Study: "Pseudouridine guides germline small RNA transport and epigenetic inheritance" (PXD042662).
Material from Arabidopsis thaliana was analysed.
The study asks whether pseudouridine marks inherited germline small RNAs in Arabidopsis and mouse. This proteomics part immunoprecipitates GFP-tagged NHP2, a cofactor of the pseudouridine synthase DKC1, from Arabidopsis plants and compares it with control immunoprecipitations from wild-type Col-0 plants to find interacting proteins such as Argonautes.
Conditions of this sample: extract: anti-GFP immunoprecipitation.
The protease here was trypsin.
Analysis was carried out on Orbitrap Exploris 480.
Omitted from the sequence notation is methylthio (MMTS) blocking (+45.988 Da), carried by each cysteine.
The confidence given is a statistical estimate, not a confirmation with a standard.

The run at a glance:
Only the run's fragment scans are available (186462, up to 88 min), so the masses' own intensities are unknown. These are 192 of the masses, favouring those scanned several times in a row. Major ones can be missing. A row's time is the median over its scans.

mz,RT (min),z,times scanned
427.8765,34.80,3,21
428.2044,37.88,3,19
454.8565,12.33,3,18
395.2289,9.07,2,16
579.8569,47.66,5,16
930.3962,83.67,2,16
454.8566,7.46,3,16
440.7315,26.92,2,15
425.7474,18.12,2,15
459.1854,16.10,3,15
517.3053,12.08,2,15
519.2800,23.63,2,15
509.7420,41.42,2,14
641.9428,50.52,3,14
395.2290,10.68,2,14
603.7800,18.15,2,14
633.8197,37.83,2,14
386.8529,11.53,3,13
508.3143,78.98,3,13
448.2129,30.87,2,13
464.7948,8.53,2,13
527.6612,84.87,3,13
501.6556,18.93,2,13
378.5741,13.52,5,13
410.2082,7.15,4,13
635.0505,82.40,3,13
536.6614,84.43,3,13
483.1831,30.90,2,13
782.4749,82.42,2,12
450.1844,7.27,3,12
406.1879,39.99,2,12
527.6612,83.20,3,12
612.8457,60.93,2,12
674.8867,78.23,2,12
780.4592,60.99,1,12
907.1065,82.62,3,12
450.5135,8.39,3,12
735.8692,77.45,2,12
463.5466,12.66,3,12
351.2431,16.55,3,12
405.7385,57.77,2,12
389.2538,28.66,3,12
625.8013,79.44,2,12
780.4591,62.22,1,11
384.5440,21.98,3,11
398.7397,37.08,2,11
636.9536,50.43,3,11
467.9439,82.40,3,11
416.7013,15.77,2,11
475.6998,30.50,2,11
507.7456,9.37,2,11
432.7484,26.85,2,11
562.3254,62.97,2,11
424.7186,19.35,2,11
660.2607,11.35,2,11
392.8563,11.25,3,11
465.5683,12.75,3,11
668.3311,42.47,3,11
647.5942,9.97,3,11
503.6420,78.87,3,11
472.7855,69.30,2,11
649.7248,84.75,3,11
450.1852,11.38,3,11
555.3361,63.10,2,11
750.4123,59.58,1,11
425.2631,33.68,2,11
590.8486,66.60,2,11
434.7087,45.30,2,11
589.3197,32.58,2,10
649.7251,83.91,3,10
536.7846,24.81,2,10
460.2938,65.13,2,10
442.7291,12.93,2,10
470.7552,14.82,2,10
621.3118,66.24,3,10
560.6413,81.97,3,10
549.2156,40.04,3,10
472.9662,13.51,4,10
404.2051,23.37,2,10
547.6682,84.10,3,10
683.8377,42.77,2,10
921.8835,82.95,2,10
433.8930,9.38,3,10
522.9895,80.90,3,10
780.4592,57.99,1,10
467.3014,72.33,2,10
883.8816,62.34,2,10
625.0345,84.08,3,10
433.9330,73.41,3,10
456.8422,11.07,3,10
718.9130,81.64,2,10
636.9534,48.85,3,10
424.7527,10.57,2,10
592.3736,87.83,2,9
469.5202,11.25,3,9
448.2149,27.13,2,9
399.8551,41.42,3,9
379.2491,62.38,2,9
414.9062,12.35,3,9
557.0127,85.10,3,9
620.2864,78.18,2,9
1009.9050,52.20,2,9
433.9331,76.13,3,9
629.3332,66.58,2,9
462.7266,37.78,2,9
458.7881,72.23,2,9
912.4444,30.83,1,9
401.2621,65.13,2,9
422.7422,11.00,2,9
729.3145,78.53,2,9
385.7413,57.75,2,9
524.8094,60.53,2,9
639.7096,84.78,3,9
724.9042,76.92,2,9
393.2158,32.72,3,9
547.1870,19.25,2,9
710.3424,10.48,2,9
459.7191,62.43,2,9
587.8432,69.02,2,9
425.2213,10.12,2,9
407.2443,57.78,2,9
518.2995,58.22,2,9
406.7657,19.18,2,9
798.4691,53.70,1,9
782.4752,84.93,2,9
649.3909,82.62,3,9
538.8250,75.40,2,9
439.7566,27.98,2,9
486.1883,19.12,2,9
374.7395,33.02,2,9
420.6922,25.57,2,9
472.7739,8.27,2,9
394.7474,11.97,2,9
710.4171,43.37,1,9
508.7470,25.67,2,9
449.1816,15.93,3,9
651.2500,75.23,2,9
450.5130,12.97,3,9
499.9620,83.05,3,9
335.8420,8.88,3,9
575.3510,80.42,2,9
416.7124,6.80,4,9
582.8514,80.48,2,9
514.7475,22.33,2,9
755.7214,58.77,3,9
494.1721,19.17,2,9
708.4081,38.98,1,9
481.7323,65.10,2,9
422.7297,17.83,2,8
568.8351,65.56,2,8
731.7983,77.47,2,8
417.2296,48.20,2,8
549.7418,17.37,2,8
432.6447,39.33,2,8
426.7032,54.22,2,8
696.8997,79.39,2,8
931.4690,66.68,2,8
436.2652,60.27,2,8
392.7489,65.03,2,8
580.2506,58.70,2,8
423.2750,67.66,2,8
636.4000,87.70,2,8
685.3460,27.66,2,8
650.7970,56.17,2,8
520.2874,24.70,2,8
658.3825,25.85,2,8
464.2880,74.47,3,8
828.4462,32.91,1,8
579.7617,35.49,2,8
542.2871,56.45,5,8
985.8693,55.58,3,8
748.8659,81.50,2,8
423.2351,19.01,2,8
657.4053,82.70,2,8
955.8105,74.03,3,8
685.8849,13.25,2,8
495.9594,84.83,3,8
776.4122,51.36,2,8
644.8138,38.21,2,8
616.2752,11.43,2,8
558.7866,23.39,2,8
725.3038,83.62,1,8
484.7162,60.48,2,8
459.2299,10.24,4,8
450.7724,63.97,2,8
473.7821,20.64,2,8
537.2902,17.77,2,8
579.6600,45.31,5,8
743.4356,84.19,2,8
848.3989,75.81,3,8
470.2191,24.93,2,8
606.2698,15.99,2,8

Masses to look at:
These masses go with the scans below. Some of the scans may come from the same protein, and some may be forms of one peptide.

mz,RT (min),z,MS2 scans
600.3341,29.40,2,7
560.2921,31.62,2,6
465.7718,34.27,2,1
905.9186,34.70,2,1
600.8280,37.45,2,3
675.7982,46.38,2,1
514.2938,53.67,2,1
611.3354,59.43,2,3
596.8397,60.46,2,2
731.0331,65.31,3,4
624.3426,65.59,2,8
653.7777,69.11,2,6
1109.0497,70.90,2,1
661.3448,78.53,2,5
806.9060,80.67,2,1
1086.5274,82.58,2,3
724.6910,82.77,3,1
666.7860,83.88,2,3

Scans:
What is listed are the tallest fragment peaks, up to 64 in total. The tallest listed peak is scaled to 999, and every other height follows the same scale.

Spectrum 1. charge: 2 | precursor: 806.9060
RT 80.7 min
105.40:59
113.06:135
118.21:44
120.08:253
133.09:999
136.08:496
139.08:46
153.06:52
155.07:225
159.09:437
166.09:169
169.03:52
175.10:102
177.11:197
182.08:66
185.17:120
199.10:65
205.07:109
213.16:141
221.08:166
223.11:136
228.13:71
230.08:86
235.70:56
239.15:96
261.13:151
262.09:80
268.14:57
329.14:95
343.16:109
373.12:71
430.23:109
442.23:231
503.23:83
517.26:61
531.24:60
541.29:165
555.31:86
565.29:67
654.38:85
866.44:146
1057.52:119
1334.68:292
Annotated peaks:
m/z 166.09: y1
m/z 223.11: y2
m/z 213.16: b2
m/z 442.23: b4
m/z 541.29: b5
m/z 654.38: b6
m/z 185.17: a2
m/z 329.14: int. NDV
m/z 343.16: int. LND
m/z 503.23: int. LQNM(+15.99)
m/z 120.08: immonium F
m/z 136.08: immonium Y
Candidates, best first:
1. VLNDVLLQNM(+15.99)YAGF: 90%
Source protein: Lectin-like protein LEC (LEC, Q9LJR2)

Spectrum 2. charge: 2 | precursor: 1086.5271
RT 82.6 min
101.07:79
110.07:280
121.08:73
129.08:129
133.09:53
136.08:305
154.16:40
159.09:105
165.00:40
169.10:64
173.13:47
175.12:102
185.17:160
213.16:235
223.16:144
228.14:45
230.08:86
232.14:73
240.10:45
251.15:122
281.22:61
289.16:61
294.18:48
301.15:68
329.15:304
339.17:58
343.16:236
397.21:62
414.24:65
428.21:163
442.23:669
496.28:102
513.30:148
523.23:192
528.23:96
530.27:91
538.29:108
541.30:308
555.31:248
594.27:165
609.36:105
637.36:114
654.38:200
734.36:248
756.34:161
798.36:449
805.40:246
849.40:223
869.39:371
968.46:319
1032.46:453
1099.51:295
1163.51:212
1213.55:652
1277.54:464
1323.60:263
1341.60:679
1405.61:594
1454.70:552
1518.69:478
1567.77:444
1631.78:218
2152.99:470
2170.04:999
Relative to scan 1, the neutral mass is about 559.24 Da heavier. The peaks in common include scan 1's b2, b4, b5 and b6.
Annotated peaks:
m/z 175.12: y1
m/z 232.14: y2
m/z 523.23: y5
m/z 594.27: y6
m/z 798.36: y8
m/z 869.39: y9
m/z 1032.46: y10
m/z 1163.51: y11
m/z 1277.54: y12
m/z 1405.61: y13
m/z 1518.69: y14
m/z 1631.78: y15
m/z 213.16: b2
m/z 442.23: b4
m/z 541.30: b5
m/z 654.38: b6
m/z 530.27: y6-64
m/z 734.36: y8-64
m/z 805.40: y9-64
m/z 968.46: y10-64
m/z 1099.51: y11-64
m/z 1213.55: y12-64
m/z 1341.60: y13-64
m/z 1454.70: y14-64
m/z 1567.77: y15-64
m/z 637.36: b6-17
m/z 185.17: a2
m/z 414.24: a4
m/z 513.30: a5
m/z 329.15: int. NDV
m/z 343.16: int. LND
m/z 101.07: immonium Q
m/z 136.08: immonium Y
Candidates, best first:
1. VLNDVLLQNMYAGFAGSM(+15.99)GR: 99%
Source protein: Lectin-like protein LEC (LEC, Q9LJR2)

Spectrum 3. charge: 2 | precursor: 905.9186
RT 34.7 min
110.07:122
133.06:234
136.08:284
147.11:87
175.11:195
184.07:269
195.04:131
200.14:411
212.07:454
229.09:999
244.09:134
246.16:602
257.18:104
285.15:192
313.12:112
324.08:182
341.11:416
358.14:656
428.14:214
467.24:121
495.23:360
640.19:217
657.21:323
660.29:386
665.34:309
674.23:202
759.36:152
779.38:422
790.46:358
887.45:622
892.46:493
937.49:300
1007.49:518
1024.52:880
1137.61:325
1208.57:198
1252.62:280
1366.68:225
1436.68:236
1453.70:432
Annotated peaks:
m/z 133.06: y1
m/z 937.49: y9
m/z 1024.52: y10
m/z 1137.61: y11
m/z 1252.62: y12
m/z 1366.68: y13
m/z 1453.70: y14
m/z 229.09: b2
m/z 358.14: b3
m/z 674.23: b6
m/z 1007.49: y10-17
m/z 1436.68: y14-17
m/z 212.07: b2-17
m/z 341.11: b3-17
m/z 428.14: b4-17
m/z 657.21: b6-17
m/z 244.09: int. NE
m/z 285.15: int. GIN
m/z 110.07: immonium H
Candidates, best first:
1. NNESNDISGNHVGININ: 99%
Source protein: Lectin-like protein LEC (LEC, Q9LJR2)

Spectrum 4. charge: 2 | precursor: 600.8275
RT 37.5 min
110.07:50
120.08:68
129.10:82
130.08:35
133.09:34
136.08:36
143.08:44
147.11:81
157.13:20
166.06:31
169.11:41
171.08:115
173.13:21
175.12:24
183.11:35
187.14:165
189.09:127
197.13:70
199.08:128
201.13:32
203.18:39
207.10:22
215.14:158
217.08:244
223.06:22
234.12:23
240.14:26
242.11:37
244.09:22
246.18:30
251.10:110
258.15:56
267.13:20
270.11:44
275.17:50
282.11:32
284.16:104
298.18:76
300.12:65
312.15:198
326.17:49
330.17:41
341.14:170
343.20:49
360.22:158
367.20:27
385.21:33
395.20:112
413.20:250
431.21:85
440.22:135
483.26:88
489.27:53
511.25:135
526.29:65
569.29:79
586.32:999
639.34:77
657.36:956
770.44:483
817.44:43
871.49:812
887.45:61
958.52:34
Annotated peaks:
m/z 147.11: y1
m/z 246.18: y2
m/z 360.22: y3
m/z 489.27: y4
m/z 586.32: y5
m/z 657.36: y6
m/z 770.44: y7
m/z 871.49: y8
m/z 217.08: b2
m/z 330.17: b3
m/z 431.21: b4
m/z 129.10: y1-18
m/z 343.20: y3-17
m/z 569.29: y5-17
m/z 639.34: y6-18
m/z 312.15: b3-18
m/z 413.20: b4-18
m/z 526.29: b5-18
m/z 189.09: a2
m/z 187.14: int. TI-28
m/z 197.13: int. TI-18
m/z 215.14: int. TI
m/z 244.09: int. EN
m/z 341.14: int. PEN
m/z 440.22: int. PENV
Candidates, best first:
1. N(+0.98)TITIAPENVK: 99%
Source protein: Lectin-like protein LEC (LEC, Q9LJR2)

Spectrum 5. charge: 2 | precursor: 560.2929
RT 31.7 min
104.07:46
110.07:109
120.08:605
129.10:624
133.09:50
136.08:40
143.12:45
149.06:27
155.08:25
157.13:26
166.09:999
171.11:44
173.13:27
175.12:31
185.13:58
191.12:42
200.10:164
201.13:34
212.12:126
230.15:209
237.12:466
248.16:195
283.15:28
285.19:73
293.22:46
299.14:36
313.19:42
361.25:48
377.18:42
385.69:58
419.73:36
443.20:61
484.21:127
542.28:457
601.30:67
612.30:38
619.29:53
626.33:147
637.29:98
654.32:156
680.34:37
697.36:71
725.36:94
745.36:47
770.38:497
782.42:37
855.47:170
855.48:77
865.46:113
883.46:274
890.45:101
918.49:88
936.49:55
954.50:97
Annotated peaks:
m/z 166.09: y1
m/z 237.12: y2
m/z 890.45: y9
m/z 230.15: b2
m/z 770.38: b8
m/z 385.69: b8^2
m/z 883.46: b9
m/z 954.50: b10
m/z 377.18: b8-17^2
m/z 865.46: b9-18
m/z 936.49: b10-18
m/z 855.47: a9
m/z 143.12: int. GL-28
m/z 157.13: int. LA-28
m/z 171.11: int. GL
m/z 185.13: int. LA
m/z 299.14: int. PNS
m/z 484.21: int. PNSGQ
m/z 120.08: immonium F
Candidates, best first:
1. TKPNSGQGLAF: 55%
2. another sequence or form: 45%
Source protein: Lectin-like protein LEC (LEC, Q9LJR2), if the peptide is right

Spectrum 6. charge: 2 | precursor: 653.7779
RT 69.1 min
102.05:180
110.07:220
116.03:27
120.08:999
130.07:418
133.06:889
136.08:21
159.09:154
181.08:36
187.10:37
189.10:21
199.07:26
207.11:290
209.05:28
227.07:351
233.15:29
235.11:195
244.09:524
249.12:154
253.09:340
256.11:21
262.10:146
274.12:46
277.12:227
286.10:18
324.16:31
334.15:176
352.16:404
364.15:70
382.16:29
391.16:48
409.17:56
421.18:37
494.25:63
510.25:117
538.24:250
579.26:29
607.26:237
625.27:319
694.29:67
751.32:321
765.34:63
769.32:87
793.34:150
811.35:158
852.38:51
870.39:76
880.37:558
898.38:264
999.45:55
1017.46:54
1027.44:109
Annotated peaks:
m/z 133.06: y1
m/z 262.10: y2
m/z 409.17: y3
m/z 769.32: y6
m/z 253.09: b2
m/z 352.16: b3
m/z 538.24: b4
m/z 625.27: b5
m/z 811.35: b6
m/z 898.38: b7
m/z 116.03: y1-17
m/z 244.09: y2-18
m/z 391.16: y3-18
m/z 751.32: y6-18
m/z 334.15: b3-18
m/z 607.26: b5-18
m/z 793.34: b6-18
m/z 880.37: b7-18
m/z 1027.44: b8-18
m/z 324.16: a3
m/z 510.25: a4
m/z 870.39: a7
m/z 207.11: int. SF-28
m/z 235.11: int. SF
m/z 249.12: int. FE-28
m/z 256.11: int. WS-18
m/z 274.12: int. WS
m/z 277.12: int. FE
m/z 364.15: int. SFE
m/z 102.05: immonium E
m/z 110.07: immonium H
m/z 120.08: immonium F
m/z 159.09: immonium W
Candidates, best first:
1. HDVWSWSFEN: 99%
Source protein: Lectin-like protein LEC (LEC, Q9LJR2)

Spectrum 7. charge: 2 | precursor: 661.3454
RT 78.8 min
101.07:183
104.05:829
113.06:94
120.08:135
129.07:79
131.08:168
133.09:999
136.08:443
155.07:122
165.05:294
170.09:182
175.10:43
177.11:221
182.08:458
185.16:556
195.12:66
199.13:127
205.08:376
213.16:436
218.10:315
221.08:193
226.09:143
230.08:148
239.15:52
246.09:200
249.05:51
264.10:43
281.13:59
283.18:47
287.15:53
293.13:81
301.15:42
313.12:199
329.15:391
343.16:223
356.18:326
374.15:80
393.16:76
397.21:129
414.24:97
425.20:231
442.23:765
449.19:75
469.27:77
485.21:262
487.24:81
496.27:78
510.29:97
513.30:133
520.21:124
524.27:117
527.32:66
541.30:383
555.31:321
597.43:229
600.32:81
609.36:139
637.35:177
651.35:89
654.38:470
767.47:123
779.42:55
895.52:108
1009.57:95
Compared with scan 1, this peptide measures about 291.12 Da lighter. Recurring here: that scan's b2, b4, b5 and b6.
Annotated peaks:
m/z 182.08: y1
m/z 313.12: y2
m/z 213.16: b2
m/z 442.23: b4
m/z 541.30: b5
m/z 654.38: b6
m/z 767.47: b7
m/z 895.52: b8
m/z 1009.57: b9
m/z 425.20: b4-17
m/z 524.27: b5-17
m/z 637.35: b6-17
m/z 185.16: a2
m/z 414.24: a4
m/z 513.30: a5
m/z 218.10: int. NM-28
m/z 230.08: int. ND
m/z 246.09: int. NM
m/z 329.15: int. NDV
m/z 343.16: int. LND
m/z 487.24: int. LQNM
m/z 101.07: immonium Q
m/z 104.05: immonium M
m/z 136.08: immonium Y
Candidates, best first:
1. VLNDVLLQNMY: 99%
Source protein: Lectin-like protein LEC (LEC, Q9LJR2)

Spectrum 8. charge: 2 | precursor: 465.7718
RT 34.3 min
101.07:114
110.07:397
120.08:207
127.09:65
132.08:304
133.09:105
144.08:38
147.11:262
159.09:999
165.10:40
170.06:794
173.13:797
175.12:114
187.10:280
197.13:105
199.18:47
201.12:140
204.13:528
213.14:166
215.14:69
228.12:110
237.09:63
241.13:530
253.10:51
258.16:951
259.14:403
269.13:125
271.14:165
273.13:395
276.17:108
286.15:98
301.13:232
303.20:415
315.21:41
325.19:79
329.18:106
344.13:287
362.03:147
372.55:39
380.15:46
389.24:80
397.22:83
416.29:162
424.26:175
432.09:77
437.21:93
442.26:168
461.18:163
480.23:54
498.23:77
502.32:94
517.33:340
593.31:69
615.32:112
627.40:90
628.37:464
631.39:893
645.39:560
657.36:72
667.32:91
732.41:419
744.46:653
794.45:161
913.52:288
Annotated peaks:
m/z 147.11: y1
m/z 204.13: y2
m/z 303.20: y3
m/z 416.29: y4
m/z 517.33: y5
m/z 645.39: y6
m/z 744.46: y7
m/z 286.15: b2
m/z 628.37: y6-17
m/z 498.23: b4-17
m/z 258.16: a2
m/z 329.18: int. VQT
m/z 442.26: int. VQTL
m/z 101.07: immonium Q
m/z 159.09: immonium W
Candidates, best first:
1. WVQTLVGK: 99%
Source protein: Lectin-like protein LEC (LEC, Q9LJR2)

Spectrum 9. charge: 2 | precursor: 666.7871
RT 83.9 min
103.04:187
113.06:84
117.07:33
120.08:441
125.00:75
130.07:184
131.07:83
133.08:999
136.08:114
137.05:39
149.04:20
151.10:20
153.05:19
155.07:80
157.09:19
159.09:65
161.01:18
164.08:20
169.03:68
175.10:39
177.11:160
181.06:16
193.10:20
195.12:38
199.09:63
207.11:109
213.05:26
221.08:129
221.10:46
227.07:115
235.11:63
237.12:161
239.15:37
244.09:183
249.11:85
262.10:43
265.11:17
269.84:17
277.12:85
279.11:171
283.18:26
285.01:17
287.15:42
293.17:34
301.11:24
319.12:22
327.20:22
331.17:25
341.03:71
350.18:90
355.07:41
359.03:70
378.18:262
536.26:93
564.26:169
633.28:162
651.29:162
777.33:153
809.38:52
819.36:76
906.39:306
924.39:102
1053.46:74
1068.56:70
Relative to scan 6, this peptide measures about 26.02 Da heavier. Recurring here: scan 6's y2. Shifted by that mass: that scan's b2 to 279.11, b3 to 378.18, b4 to 564.26, b5 to 651.29, b7 to 924.39.
Annotated peaks:
m/z 262.10: y2
m/z 164.08: b1
m/z 279.11: b2
m/z 378.18: b3
m/z 564.26: b4
m/z 651.29: b5
m/z 924.39: b7
m/z 244.09: y2-18
m/z 633.28: b5-18
m/z 819.36: b6-18
m/z 906.39: b7-18
m/z 1053.46: b8-18
m/z 350.18: a3
m/z 536.26: a4
m/z 120.08: immonium F
m/z 159.09: immonium W
Candidates, best first:
1. (+26.02)-HDVWSWSFEN: 90%
Source protein: Lectin-like protein LEC (LEC, Q9LJR2)

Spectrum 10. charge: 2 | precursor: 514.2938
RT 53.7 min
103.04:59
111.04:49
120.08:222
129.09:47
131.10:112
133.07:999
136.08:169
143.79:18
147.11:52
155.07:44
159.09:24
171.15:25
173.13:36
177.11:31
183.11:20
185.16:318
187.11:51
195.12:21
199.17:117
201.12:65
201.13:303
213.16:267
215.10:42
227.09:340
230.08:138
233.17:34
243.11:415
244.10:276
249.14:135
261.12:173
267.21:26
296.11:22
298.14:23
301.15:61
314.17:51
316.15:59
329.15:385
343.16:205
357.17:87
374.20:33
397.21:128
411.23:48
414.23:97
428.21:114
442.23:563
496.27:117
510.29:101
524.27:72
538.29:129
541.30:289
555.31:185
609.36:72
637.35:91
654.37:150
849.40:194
Against scan 7, the neutral mass is about 294.10 Da lighter. Shared peaks include that scan's b2, b4 and b5.
Annotated peaks:
m/z 261.12: y2
m/z 374.20: y3
m/z 213.16: b2
m/z 442.23: b4
m/z 541.30: b5
m/z 243.11: y2-18
m/z 244.10: y2-17
m/z 524.27: b5-17
m/z 637.35: b6-17
m/z 185.16: a2
m/z 414.23: a4
m/z 343.16: int. LND
Candidates, best first:
1. VLNDVLLQN: 99%
Source protein: Lectin-like protein LEC (LEC, Q9LJR2)

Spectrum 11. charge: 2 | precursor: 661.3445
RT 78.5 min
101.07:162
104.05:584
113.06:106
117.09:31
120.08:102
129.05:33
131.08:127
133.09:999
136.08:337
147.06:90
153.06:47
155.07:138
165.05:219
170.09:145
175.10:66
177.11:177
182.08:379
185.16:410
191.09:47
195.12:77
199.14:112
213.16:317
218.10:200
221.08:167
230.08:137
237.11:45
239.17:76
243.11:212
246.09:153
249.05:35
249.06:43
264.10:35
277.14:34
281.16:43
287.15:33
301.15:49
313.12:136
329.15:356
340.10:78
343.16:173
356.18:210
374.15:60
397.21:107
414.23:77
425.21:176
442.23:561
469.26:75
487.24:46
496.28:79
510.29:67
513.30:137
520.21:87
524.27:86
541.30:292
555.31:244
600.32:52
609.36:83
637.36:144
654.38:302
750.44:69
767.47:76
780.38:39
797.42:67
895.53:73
The same precursor as scan 7 and at about the same time. Recurring here: scan 7's b2, b4, b5, b6, b7, b8, y1 and y2.
Annotated peaks:
m/z 182.08: y1
m/z 313.12: y2
m/z 213.16: b2
m/z 442.23: b4
m/z 541.30: b5
m/z 654.38: b6
m/z 767.47: b7
m/z 895.53: b8
m/z 524.27: b5-17
m/z 637.36: b6-17
m/z 750.44: b7-17
m/z 185.16: a2
m/z 414.23: a4
m/z 513.30: a5
m/z 329.15: int. NDV
m/z 343.16: int. LND
m/z 374.15: int. QNM
m/z 487.24: int. LQNM
m/z 104.05: immonium M
m/z 136.08: immonium Y
Candidates, best first:
1. VLNDVLLQNMY: 99%
Source protein: Lectin-like protein LEC (LEC, Q9LJR2)

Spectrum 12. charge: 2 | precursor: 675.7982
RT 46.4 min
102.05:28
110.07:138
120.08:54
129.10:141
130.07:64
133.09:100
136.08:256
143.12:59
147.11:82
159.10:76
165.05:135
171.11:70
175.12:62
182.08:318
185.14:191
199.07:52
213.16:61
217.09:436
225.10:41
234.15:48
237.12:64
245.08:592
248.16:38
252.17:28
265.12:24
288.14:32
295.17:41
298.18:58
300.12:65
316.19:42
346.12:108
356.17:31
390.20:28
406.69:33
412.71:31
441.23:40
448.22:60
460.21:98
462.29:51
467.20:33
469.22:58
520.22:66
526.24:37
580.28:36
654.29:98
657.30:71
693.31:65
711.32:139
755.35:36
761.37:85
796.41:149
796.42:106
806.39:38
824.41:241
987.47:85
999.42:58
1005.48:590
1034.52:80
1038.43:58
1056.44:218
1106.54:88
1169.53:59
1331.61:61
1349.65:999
Annotated peaks:
m/z 182.08: y1
m/z 295.17: y2
m/z 761.37: y7
m/z 1005.48: y9
m/z 1106.54: y10
m/z 245.08: b2
m/z 346.12: b3
m/z 999.42: b9
m/z 1056.44: b10
m/z 1169.53: b11
m/z 657.30: y6-17
m/z 987.47: y9-18
m/z 1038.43: b10-18
m/z 469.22: int. PFSH
m/z 526.24: int. PFSHG
m/z 110.07: immonium H
m/z 120.08: immonium F
m/z 136.08: immonium Y
Candidates, best first:
1. DETPFSHGQGLY: 99%
Source protein: Lectin-like protein LEC (LEC, Q9LJR2)

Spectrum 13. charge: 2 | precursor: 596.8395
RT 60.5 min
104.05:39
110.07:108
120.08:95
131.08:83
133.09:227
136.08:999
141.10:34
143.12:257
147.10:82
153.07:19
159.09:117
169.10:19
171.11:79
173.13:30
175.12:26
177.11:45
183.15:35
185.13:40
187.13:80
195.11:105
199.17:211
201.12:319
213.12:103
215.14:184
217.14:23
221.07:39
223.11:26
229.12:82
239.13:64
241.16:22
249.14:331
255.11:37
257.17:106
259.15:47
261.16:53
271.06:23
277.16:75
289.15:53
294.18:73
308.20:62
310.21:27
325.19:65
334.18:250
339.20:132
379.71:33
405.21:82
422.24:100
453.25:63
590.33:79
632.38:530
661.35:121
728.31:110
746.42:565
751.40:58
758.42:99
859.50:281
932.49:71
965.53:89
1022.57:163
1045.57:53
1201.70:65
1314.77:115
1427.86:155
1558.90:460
Annotated peaks:
m/z 294.18: y2
m/z 422.24: y3
m/z 632.38: y5
m/z 746.42: y6
m/z 859.50: y7
m/z 1022.57: y8
m/z 171.11: b2
m/z 334.18: b3
m/z 277.16: y2-17
m/z 405.21: y3-17
m/z 143.12: a2
m/z 325.19: int. INP
m/z 339.20: int. PIQ
m/z 120.08: immonium F
m/z 136.08: immonium Y
Candidates, best first:
1. GLYINPIQFK: 99%
Source protein: Lectin-like protein LEC (LEC, Q9LJR2)

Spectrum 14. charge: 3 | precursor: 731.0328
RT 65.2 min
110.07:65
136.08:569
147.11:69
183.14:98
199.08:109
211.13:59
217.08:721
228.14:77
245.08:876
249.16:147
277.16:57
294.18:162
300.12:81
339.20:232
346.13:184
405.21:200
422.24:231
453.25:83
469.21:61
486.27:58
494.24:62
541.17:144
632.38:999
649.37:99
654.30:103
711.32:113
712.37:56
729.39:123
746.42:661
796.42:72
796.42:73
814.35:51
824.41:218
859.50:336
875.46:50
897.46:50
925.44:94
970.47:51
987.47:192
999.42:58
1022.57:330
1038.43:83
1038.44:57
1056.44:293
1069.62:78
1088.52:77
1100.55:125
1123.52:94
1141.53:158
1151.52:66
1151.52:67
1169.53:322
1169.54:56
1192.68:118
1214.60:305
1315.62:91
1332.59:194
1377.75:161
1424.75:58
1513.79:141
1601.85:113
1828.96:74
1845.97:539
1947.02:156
Compared with scan 12, this peptide measures about 840.49 Da heavier. The peaks in common include scan 12's b2, b9, b10 and b11. Shifted by that mass: scan 12's y1 to 1022.57 (y8 here), y7 to 1601.85 (y14 here), y9 to 1845.97 (y16 here), y10 to 1947.02 (y17 here).
Annotated peaks:
m/z 147.11: y1
m/z 294.18: y2
m/z 422.24: y3
m/z 632.38: y5
m/z 746.42: y6
m/z 859.50: y7
m/z 1022.57: y8
m/z 1192.68: y10
m/z 1377.75: y12
m/z 1601.85: y14
m/z 1845.97: y16
m/z 1947.02: y17
m/z 245.08: b2
m/z 814.35: b7
m/z 999.42: b9
m/z 1056.44: b10
m/z 1169.53: b11
m/z 1332.59: b12
m/z 277.16: y2-17
m/z 405.21: y3-17
m/z 729.39: y6-17
m/z 1828.96: y16-17
m/z 1038.43: b10-18
m/z 1151.52: b11-18
m/z 217.08: a2
m/z 1141.53: a11
m/z 339.20: int. PIQ
m/z 453.25: int. NPIQ
m/z 486.27: int. PIQF
m/z 654.30: int. PFSHGQ
m/z 110.07: immonium H
m/z 136.08: immonium Y
Candidates, best first:
1. DETPFSHGQGLYINPIQFK: 99%
Source protein: Lectin-like protein LEC (LEC, Q9LJR2)

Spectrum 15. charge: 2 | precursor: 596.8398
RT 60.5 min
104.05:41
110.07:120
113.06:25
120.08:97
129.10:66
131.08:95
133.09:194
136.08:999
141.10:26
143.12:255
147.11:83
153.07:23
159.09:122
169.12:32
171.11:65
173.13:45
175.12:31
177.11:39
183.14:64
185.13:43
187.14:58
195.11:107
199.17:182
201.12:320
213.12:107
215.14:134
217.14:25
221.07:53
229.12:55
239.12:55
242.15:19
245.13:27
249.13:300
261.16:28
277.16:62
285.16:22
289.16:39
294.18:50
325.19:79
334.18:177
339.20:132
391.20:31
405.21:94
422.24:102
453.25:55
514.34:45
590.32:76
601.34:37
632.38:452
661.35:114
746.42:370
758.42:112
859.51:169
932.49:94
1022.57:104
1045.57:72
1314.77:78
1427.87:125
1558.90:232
Same precursor as scan 13 and at about the same time. Recurring here: scan 13's b2, b3, y2, y3, y5, y6, y7 and y8.
Annotated peaks:
m/z 147.11: y1
m/z 294.18: y2
m/z 422.24: y3
m/z 632.38: y5
m/z 746.42: y6
m/z 859.51: y7
m/z 1022.57: y8
m/z 171.11: b2
m/z 334.18: b3
m/z 129.10: y1-18
m/z 277.16: y2-17
m/z 405.21: y3-17
m/z 143.12: a2
m/z 242.15: int. IQ
m/z 325.19: int. INP
m/z 339.20: int. PIQ
m/z 391.20: int. YIN
m/z 453.25: int. NPIQ
m/z 120.08: immonium F
m/z 136.08: immonium Y
Candidates, best first:
1. GLYINPIQFK: 99%
Source protein: Lectin-like protein LEC (LEC, Q9LJR2)

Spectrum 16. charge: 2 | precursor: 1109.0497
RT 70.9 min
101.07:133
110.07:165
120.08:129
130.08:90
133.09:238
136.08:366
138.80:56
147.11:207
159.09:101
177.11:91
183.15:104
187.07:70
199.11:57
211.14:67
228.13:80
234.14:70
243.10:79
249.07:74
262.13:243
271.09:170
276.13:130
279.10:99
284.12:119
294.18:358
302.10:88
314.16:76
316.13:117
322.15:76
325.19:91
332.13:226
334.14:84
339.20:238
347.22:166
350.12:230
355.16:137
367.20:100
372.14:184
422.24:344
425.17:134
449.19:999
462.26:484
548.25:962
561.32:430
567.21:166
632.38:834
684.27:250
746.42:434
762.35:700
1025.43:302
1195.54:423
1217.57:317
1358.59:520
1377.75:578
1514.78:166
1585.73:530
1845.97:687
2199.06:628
Relative to scan 14, this peptide measures about 26.01 Da heavier. Recurring here: scan 14's y1, y2, y3, y5, y6, y12 and y16. Shifted by that mass: scan 14's b2 to 271.09, b9 to 1025.43, b11 to 1195.54, b12 to 1358.59.
Annotated peaks:
m/z 147.11: y1
m/z 294.18: y2
m/z 422.24: y3
m/z 632.38: y5
m/z 746.42: y6
m/z 1377.75: y12
m/z 1845.97: y16
m/z 271.09: b2
m/z 372.14: b3
m/z 1025.43: b9
m/z 1195.54: b11
m/z 1358.59: b12
m/z 1585.73: b14
m/z 130.08: y1-17
m/z 243.10: a2
m/z 183.15: int. PI-28
m/z 199.11: int. TP
m/z 211.14: int. PI
m/z 276.13: int. QF
m/z 325.19: int. INP
m/z 339.20: int. PIQ
m/z 101.07: immonium Q
m/z 110.07: immonium H
m/z 120.08: immonium F
m/z 136.08: immonium Y
Candidates, best first:
1. (+26.02)-DETPFSHGQGLYINPIQFK: 50%
2. another sequence or form: 50%
Source protein: Lectin-like protein LEC (LEC, Q9LJR2), if the peptide is right

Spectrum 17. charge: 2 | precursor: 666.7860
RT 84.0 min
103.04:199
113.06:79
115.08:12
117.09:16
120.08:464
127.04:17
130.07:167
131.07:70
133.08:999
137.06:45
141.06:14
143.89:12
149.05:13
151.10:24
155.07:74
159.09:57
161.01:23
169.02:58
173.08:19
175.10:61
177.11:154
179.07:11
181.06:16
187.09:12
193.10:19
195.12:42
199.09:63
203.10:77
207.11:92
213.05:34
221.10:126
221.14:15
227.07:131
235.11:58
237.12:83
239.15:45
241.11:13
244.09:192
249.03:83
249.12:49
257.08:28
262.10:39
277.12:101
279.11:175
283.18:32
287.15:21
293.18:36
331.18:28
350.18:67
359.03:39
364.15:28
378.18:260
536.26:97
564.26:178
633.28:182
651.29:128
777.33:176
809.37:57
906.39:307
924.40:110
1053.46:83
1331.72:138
The same precursor as scan 9 and at about the same time. Recurring here: that scan's b2, b3, b4, b5, b7 and y2.
Annotated peaks:
m/z 262.10: y2
m/z 279.11: b2
m/z 378.18: b3
m/z 564.26: b4
m/z 651.29: b5
m/z 924.40: b7
m/z 244.09: y2-18
m/z 633.28: b5-18
m/z 906.39: b7-18
m/z 1053.46: b8-18
m/z 350.18: a3
m/z 536.26: a4
m/z 364.15: int. SFE
m/z 120.08: immonium F
m/z 159.09: immonium W
Candidates, best first:
1. (+26.02)-HDVWSWSFEN: 90%
Source protein: Lectin-like protein LEC (LEC, Q9LJR2)

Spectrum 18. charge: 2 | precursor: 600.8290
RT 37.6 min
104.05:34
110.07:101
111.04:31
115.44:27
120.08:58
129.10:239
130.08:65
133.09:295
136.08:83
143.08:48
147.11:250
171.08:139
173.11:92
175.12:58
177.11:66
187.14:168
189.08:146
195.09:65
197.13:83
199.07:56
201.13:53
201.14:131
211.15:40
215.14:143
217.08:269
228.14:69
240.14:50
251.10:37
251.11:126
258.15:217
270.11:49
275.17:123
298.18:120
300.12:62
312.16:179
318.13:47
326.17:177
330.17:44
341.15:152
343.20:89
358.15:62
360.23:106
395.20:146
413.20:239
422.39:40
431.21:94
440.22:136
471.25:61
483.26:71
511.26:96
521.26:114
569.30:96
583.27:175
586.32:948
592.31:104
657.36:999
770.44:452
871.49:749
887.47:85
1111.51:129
Same precursor as scan 4 and at about the same time. Recurring here: that scan's b3, b4, y1, y3, y5, y6, y7 and y8.
Annotated peaks:
m/z 147.11: y1
m/z 360.23: y3
m/z 586.32: y5
m/z 657.36: y6
m/z 770.44: y7
m/z 871.49: y8
m/z 217.08: b2
m/z 330.17: b3
m/z 431.21: b4
m/z 343.20: y3-17
m/z 471.25: y4-18
m/z 199.07: b2-18
m/z 312.16: b3-18
m/z 413.20: b4-18
m/z 189.08: a2
m/z 592.31: prec-17^2
m/z 187.14: int. TI-28
m/z 197.13: int. TI-18
m/z 215.14: int. TI
m/z 440.22: int. PENV
Candidates, best first:
1. N(+0.98)TITIAPENVK: 98%
Source protein: Lectin-like protein LEC (LEC, Q9LJR2)

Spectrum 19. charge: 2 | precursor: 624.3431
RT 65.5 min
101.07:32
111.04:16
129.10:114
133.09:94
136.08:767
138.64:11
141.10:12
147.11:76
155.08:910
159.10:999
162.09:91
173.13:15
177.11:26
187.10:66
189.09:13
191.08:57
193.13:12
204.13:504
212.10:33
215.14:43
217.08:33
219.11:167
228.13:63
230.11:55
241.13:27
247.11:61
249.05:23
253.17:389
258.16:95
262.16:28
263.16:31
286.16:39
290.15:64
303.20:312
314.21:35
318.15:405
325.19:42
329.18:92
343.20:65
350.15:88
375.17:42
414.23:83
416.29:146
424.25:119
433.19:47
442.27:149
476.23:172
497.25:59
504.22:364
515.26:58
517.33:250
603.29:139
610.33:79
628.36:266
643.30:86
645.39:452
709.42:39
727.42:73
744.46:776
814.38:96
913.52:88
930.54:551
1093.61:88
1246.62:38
Against scan 8, the neutral mass is about 317.14 Da heavier. Shared peaks include that scan's y1, y2, y3, y4, y5, y6 and y7. Moved by the same mass: scan 8's b2 to 603.29 (b5 here).
Annotated peaks:
m/z 147.11: y1
m/z 204.13: y2
m/z 303.20: y3
m/z 416.29: y4
m/z 517.33: y5
m/z 645.39: y6
m/z 744.46: y7
m/z 930.54: y8
m/z 1093.61: y9
m/z 155.08: b2
m/z 318.15: b3
m/z 504.22: b4
m/z 603.29: b5
m/z 129.10: y1-18
m/z 628.36: y6-17
m/z 913.52: y8-17
m/z 814.38: b7-18
m/z 290.15: a3
m/z 476.23: a4
m/z 212.10: int. QT-18
m/z 215.14: int. TL
m/z 228.13: int. VQ
m/z 230.11: int. QT
m/z 258.16: int. WV-28
m/z 286.16: int. WV
m/z 314.21: int. TLV
m/z 325.19: int. QTL-18
m/z 329.18: int. VQT
m/z 343.20: int. QTL
m/z 350.15: int. YW
m/z 442.27: int. VQTL
m/z 515.26: int. WVQT
m/z 101.07: immonium Q
m/z 136.08: immonium Y
Candidates, best first:
1. (+26.02)-AGYWVQTLVGK: 90%
Source protein: Lectin-like protein LEC (LEC, Q9LJR2)

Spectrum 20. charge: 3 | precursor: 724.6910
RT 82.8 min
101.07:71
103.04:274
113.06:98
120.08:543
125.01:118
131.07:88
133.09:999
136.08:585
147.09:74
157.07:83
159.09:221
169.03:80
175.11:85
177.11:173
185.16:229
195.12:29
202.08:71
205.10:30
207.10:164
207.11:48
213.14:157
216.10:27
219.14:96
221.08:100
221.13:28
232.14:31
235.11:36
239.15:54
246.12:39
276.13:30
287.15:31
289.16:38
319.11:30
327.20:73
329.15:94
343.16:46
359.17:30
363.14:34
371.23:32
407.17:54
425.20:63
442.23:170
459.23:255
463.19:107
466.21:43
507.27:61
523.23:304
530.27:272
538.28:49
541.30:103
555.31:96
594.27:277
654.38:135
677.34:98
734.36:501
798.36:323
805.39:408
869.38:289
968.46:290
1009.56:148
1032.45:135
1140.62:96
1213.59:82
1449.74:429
Same neutral mass as scan 2, in a different charge state and at about the same time. Recurring here: that scan's b5, b6, y2, y5, y6, y8, y9 and y10.
Annotated peaks:
m/z 232.14: y2
m/z 466.21: y4
m/z 523.23: y5
m/z 594.27: y6
m/z 798.36: y8
m/z 869.38: y9
m/z 1032.45: y10
m/z 327.20: b3
m/z 442.23: b4
m/z 541.30: b5
m/z 654.38: b6
m/z 1009.56: b9
m/z 1140.62: b10
m/z 459.23: y5-64
m/z 530.27: y6-64
m/z 677.34: y7-64
m/z 734.36: y8-64
m/z 805.39: y9-64
m/z 968.46: y10-64
m/z 425.20: b4-17
m/z 276.13: int. AGF
m/z 329.15: int. NDV
m/z 343.16: int. LND
m/z 101.07: immonium Q
m/z 120.08: immonium F
m/z 136.08: immonium Y
Candidates, best first:
1. VLNDVLLQNMYAGFAGSM(+15.99)GR: 99%
Source protein: Lectin-like protein LEC (LEC, Q9LJR2)

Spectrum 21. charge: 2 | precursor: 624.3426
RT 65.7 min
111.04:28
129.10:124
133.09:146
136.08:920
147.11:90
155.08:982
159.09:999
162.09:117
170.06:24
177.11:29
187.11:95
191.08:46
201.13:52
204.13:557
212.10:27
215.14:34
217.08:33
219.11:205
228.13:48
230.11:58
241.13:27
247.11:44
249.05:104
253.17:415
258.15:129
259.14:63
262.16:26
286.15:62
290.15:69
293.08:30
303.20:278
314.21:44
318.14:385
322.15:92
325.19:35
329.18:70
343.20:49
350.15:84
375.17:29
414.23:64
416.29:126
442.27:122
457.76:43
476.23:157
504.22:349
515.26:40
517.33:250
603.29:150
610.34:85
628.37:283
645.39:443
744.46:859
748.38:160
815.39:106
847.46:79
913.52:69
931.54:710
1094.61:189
The same precursor as scan 19 and at about the same time. Recurring here: scan 19's b5, y1, y2, y3, y4, y5, y6 and y7.
Annotated peaks:
m/z 147.11: y1
m/z 204.13: y2
m/z 303.20: y3
m/z 416.29: y4
m/z 517.33: y5
m/z 645.39: y6
m/z 744.46: y7
m/z 155.08: b2
m/z 318.14: b3
m/z 504.22: b4
m/z 603.29: b5
m/z 129.10: y1-18
m/z 187.11: y2-17
m/z 628.37: y6-17
m/z 913.52: y8-17
m/z 290.15: a3
m/z 476.23: a4
m/z 212.10: int. QT-18
m/z 215.14: int. TL
m/z 228.13: int. VQ
m/z 230.11: int. QT
m/z 286.15: int. WV
m/z 314.21: int. TLV
m/z 325.19: int. QTL-18
m/z 329.18: int. VQT
m/z 343.20: int. QTL
m/z 350.15: int. YW
m/z 442.27: int. VQTL
m/z 515.26: int. WVQT
m/z 136.08: immonium Y
m/z 159.09: immonium W
Candidates, best first:
1. (+26.02)-AGYWVQTLVGK: 90%
Source protein: Lectin-like protein LEC (LEC, Q9LJR2)

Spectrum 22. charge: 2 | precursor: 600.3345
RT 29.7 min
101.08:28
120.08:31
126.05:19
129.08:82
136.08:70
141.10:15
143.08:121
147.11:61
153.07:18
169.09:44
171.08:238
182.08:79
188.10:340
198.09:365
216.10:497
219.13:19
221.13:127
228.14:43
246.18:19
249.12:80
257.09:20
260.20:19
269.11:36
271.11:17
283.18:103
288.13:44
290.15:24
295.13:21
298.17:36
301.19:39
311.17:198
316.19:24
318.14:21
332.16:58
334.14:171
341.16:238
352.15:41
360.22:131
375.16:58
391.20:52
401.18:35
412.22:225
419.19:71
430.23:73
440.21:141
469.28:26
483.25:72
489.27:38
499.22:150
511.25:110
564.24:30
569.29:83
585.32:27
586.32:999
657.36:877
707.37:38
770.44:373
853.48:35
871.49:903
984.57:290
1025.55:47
Compared with scan 4, this peptide measures about 0.99 Da lighter. Recurring here: that scan's y1, y2, y3, y4, y5, y6, y7 and y8. Moved by the same mass: that scan's b2 to 216.10, b4 to 430.23.
Annotated peaks:
m/z 147.11: y1
m/z 246.18: y2
m/z 360.22: y3
m/z 489.27: y4
m/z 586.32: y5
m/z 657.36: y6
m/z 770.44: y7
m/z 871.49: y8
m/z 984.57: y9
m/z 216.10: b2
m/z 430.23: b4
m/z 569.29: y5-17
m/z 853.48: y8-18
m/z 198.09: b2-18
m/z 311.17: b3-18
m/z 412.22: b4-18
m/z 188.10: a2
m/z 301.19: a3
m/z 316.19: int. TIT
m/z 440.21: int. PENV
Candidates, best first:
1. NTITIAPENVK: 99%
Source protein: Lectin-like protein LEC (LEC, Q9LJR2)

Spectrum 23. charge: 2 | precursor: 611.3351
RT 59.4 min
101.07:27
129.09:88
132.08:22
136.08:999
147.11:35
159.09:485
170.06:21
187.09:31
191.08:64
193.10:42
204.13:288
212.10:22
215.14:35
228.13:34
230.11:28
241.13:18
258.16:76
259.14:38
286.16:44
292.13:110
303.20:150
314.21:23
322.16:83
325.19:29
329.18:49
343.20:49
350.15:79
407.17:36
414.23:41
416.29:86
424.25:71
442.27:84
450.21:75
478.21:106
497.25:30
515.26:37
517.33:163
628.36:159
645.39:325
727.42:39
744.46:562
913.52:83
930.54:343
Relative to scan 21, this peptide measures about 26.01 Da lighter. The peaks in common include scan 21's y1, y2, y3, y4, y5, y6 and y7. Shifted by that mass: that scan's b3 to 292.13, b4 to 478.21.
Annotated peaks:
m/z 147.11: y1
m/z 204.13: y2
m/z 303.20: y3
m/z 416.29: y4
m/z 517.33: y5
m/z 645.39: y6
m/z 744.46: y7
m/z 930.54: y8
m/z 292.13: b3
m/z 478.21: b4
m/z 628.36: y6-17
m/z 913.52: y8-17
m/z 101.07: a2
m/z 450.21: a4
m/z 212.10: int. QT-18
m/z 215.14: int. TL
m/z 228.13: int. VQ
m/z 230.11: int. QT
m/z 258.16: int. WV-28
m/z 286.16: int. WV
m/z 314.21: int. TLV
m/z 322.16: int. YW-28
m/z 325.19: int. QTL-18
m/z 329.18: int. VQT
m/z 343.20: int. QTL
m/z 350.15: int. YW
m/z 407.17: int. GYW
m/z 442.27: int. VQTL
m/z 515.26: int. WVQT
m/z 136.08: immonium Y
m/z 159.09: immonium W
Candidates, best first:
1. AGYWVQTLVGK: 99%
Source protein: Lectin-like protein LEC (LEC, Q9LJR2)

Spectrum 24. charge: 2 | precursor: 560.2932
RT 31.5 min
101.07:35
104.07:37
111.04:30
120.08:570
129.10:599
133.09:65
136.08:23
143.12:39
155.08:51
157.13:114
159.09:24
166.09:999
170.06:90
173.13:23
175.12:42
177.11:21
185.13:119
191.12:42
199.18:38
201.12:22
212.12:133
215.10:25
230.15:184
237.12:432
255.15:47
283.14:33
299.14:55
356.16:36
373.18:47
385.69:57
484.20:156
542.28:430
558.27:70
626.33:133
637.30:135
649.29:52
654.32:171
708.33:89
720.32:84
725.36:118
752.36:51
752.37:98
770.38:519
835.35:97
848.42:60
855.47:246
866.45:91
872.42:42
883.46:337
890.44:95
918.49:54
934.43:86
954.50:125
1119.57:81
Annotated peaks:
m/z 166.09: y1
m/z 237.12: y2
m/z 890.44: y9
m/z 230.15: b2
m/z 770.38: b8
m/z 385.69: b8^2
m/z 883.46: b9
m/z 954.50: b10
m/z 872.42: y9-18
m/z 752.37: b8-18
m/z 855.47: a9
m/z 157.13: int. LA-28
m/z 185.13: int. LA
m/z 299.14: int. PNS
m/z 101.07: immonium Q
m/z 120.08: immonium F
Candidates, best first:
1. TKPNSGQGLAF: 60%
2. another sequence or form: 40%
Source protein: Lectin-like protein LEC (LEC, Q9LJR2), if the peptide is right

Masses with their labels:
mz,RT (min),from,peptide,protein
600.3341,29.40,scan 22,NTITIAPENVK,LEC
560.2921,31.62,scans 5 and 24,TKPNSGQGLAF (uncertain),"LEC, if the peptide is right"
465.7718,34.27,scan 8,WVQTLVGK,LEC
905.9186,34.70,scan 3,NNESNDISGNHVGININ,LEC
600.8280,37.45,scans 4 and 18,N(+0.98)TITIAPENVK,LEC
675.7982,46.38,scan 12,DETPFSHGQGLY,LEC
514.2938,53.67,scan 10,VLNDVLLQN,LEC
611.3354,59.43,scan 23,AGYWVQTLVGK,LEC
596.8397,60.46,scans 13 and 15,GLYINPIQFK,LEC
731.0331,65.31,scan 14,DETPFSHGQGLYINPIQFK,LEC
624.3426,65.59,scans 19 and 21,(+26.02)-AGYWVQTLVGK,LEC
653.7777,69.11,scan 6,HDVWSWSFEN,LEC
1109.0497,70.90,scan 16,(+26.02)-DETPFSHGQGLYINPIQFK (uncertain),"LEC, if the peptide is right"
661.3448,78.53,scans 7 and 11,VLNDVLLQNMY,LEC
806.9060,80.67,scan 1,VLNDVLLQNM(+15.99)YAGF,LEC
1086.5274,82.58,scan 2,VLNDVLLQNMYAGFAGSM(+15.99)GR,LEC
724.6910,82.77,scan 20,VLNDVLLQNMYAGFAGSM(+15.99)GR,LEC
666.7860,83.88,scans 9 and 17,(+26.02)-HDVWSWSFEN,LEC

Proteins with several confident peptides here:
- Scans 1, 2, 3, 4, 6, 7, 8, 9, 10, 11, 12, 13, 14, 15, 17, 18, 19, 20, 21, 22 and 23: 12 peptides of Lectin-like protein LEC (LEC, Q9LJR2). These scans cover residues 58-76, 150-166, 176-186, 216-226, 238-257 and 262-271 of its 271 residues. Scans 5, 16 and 24 may belong here too.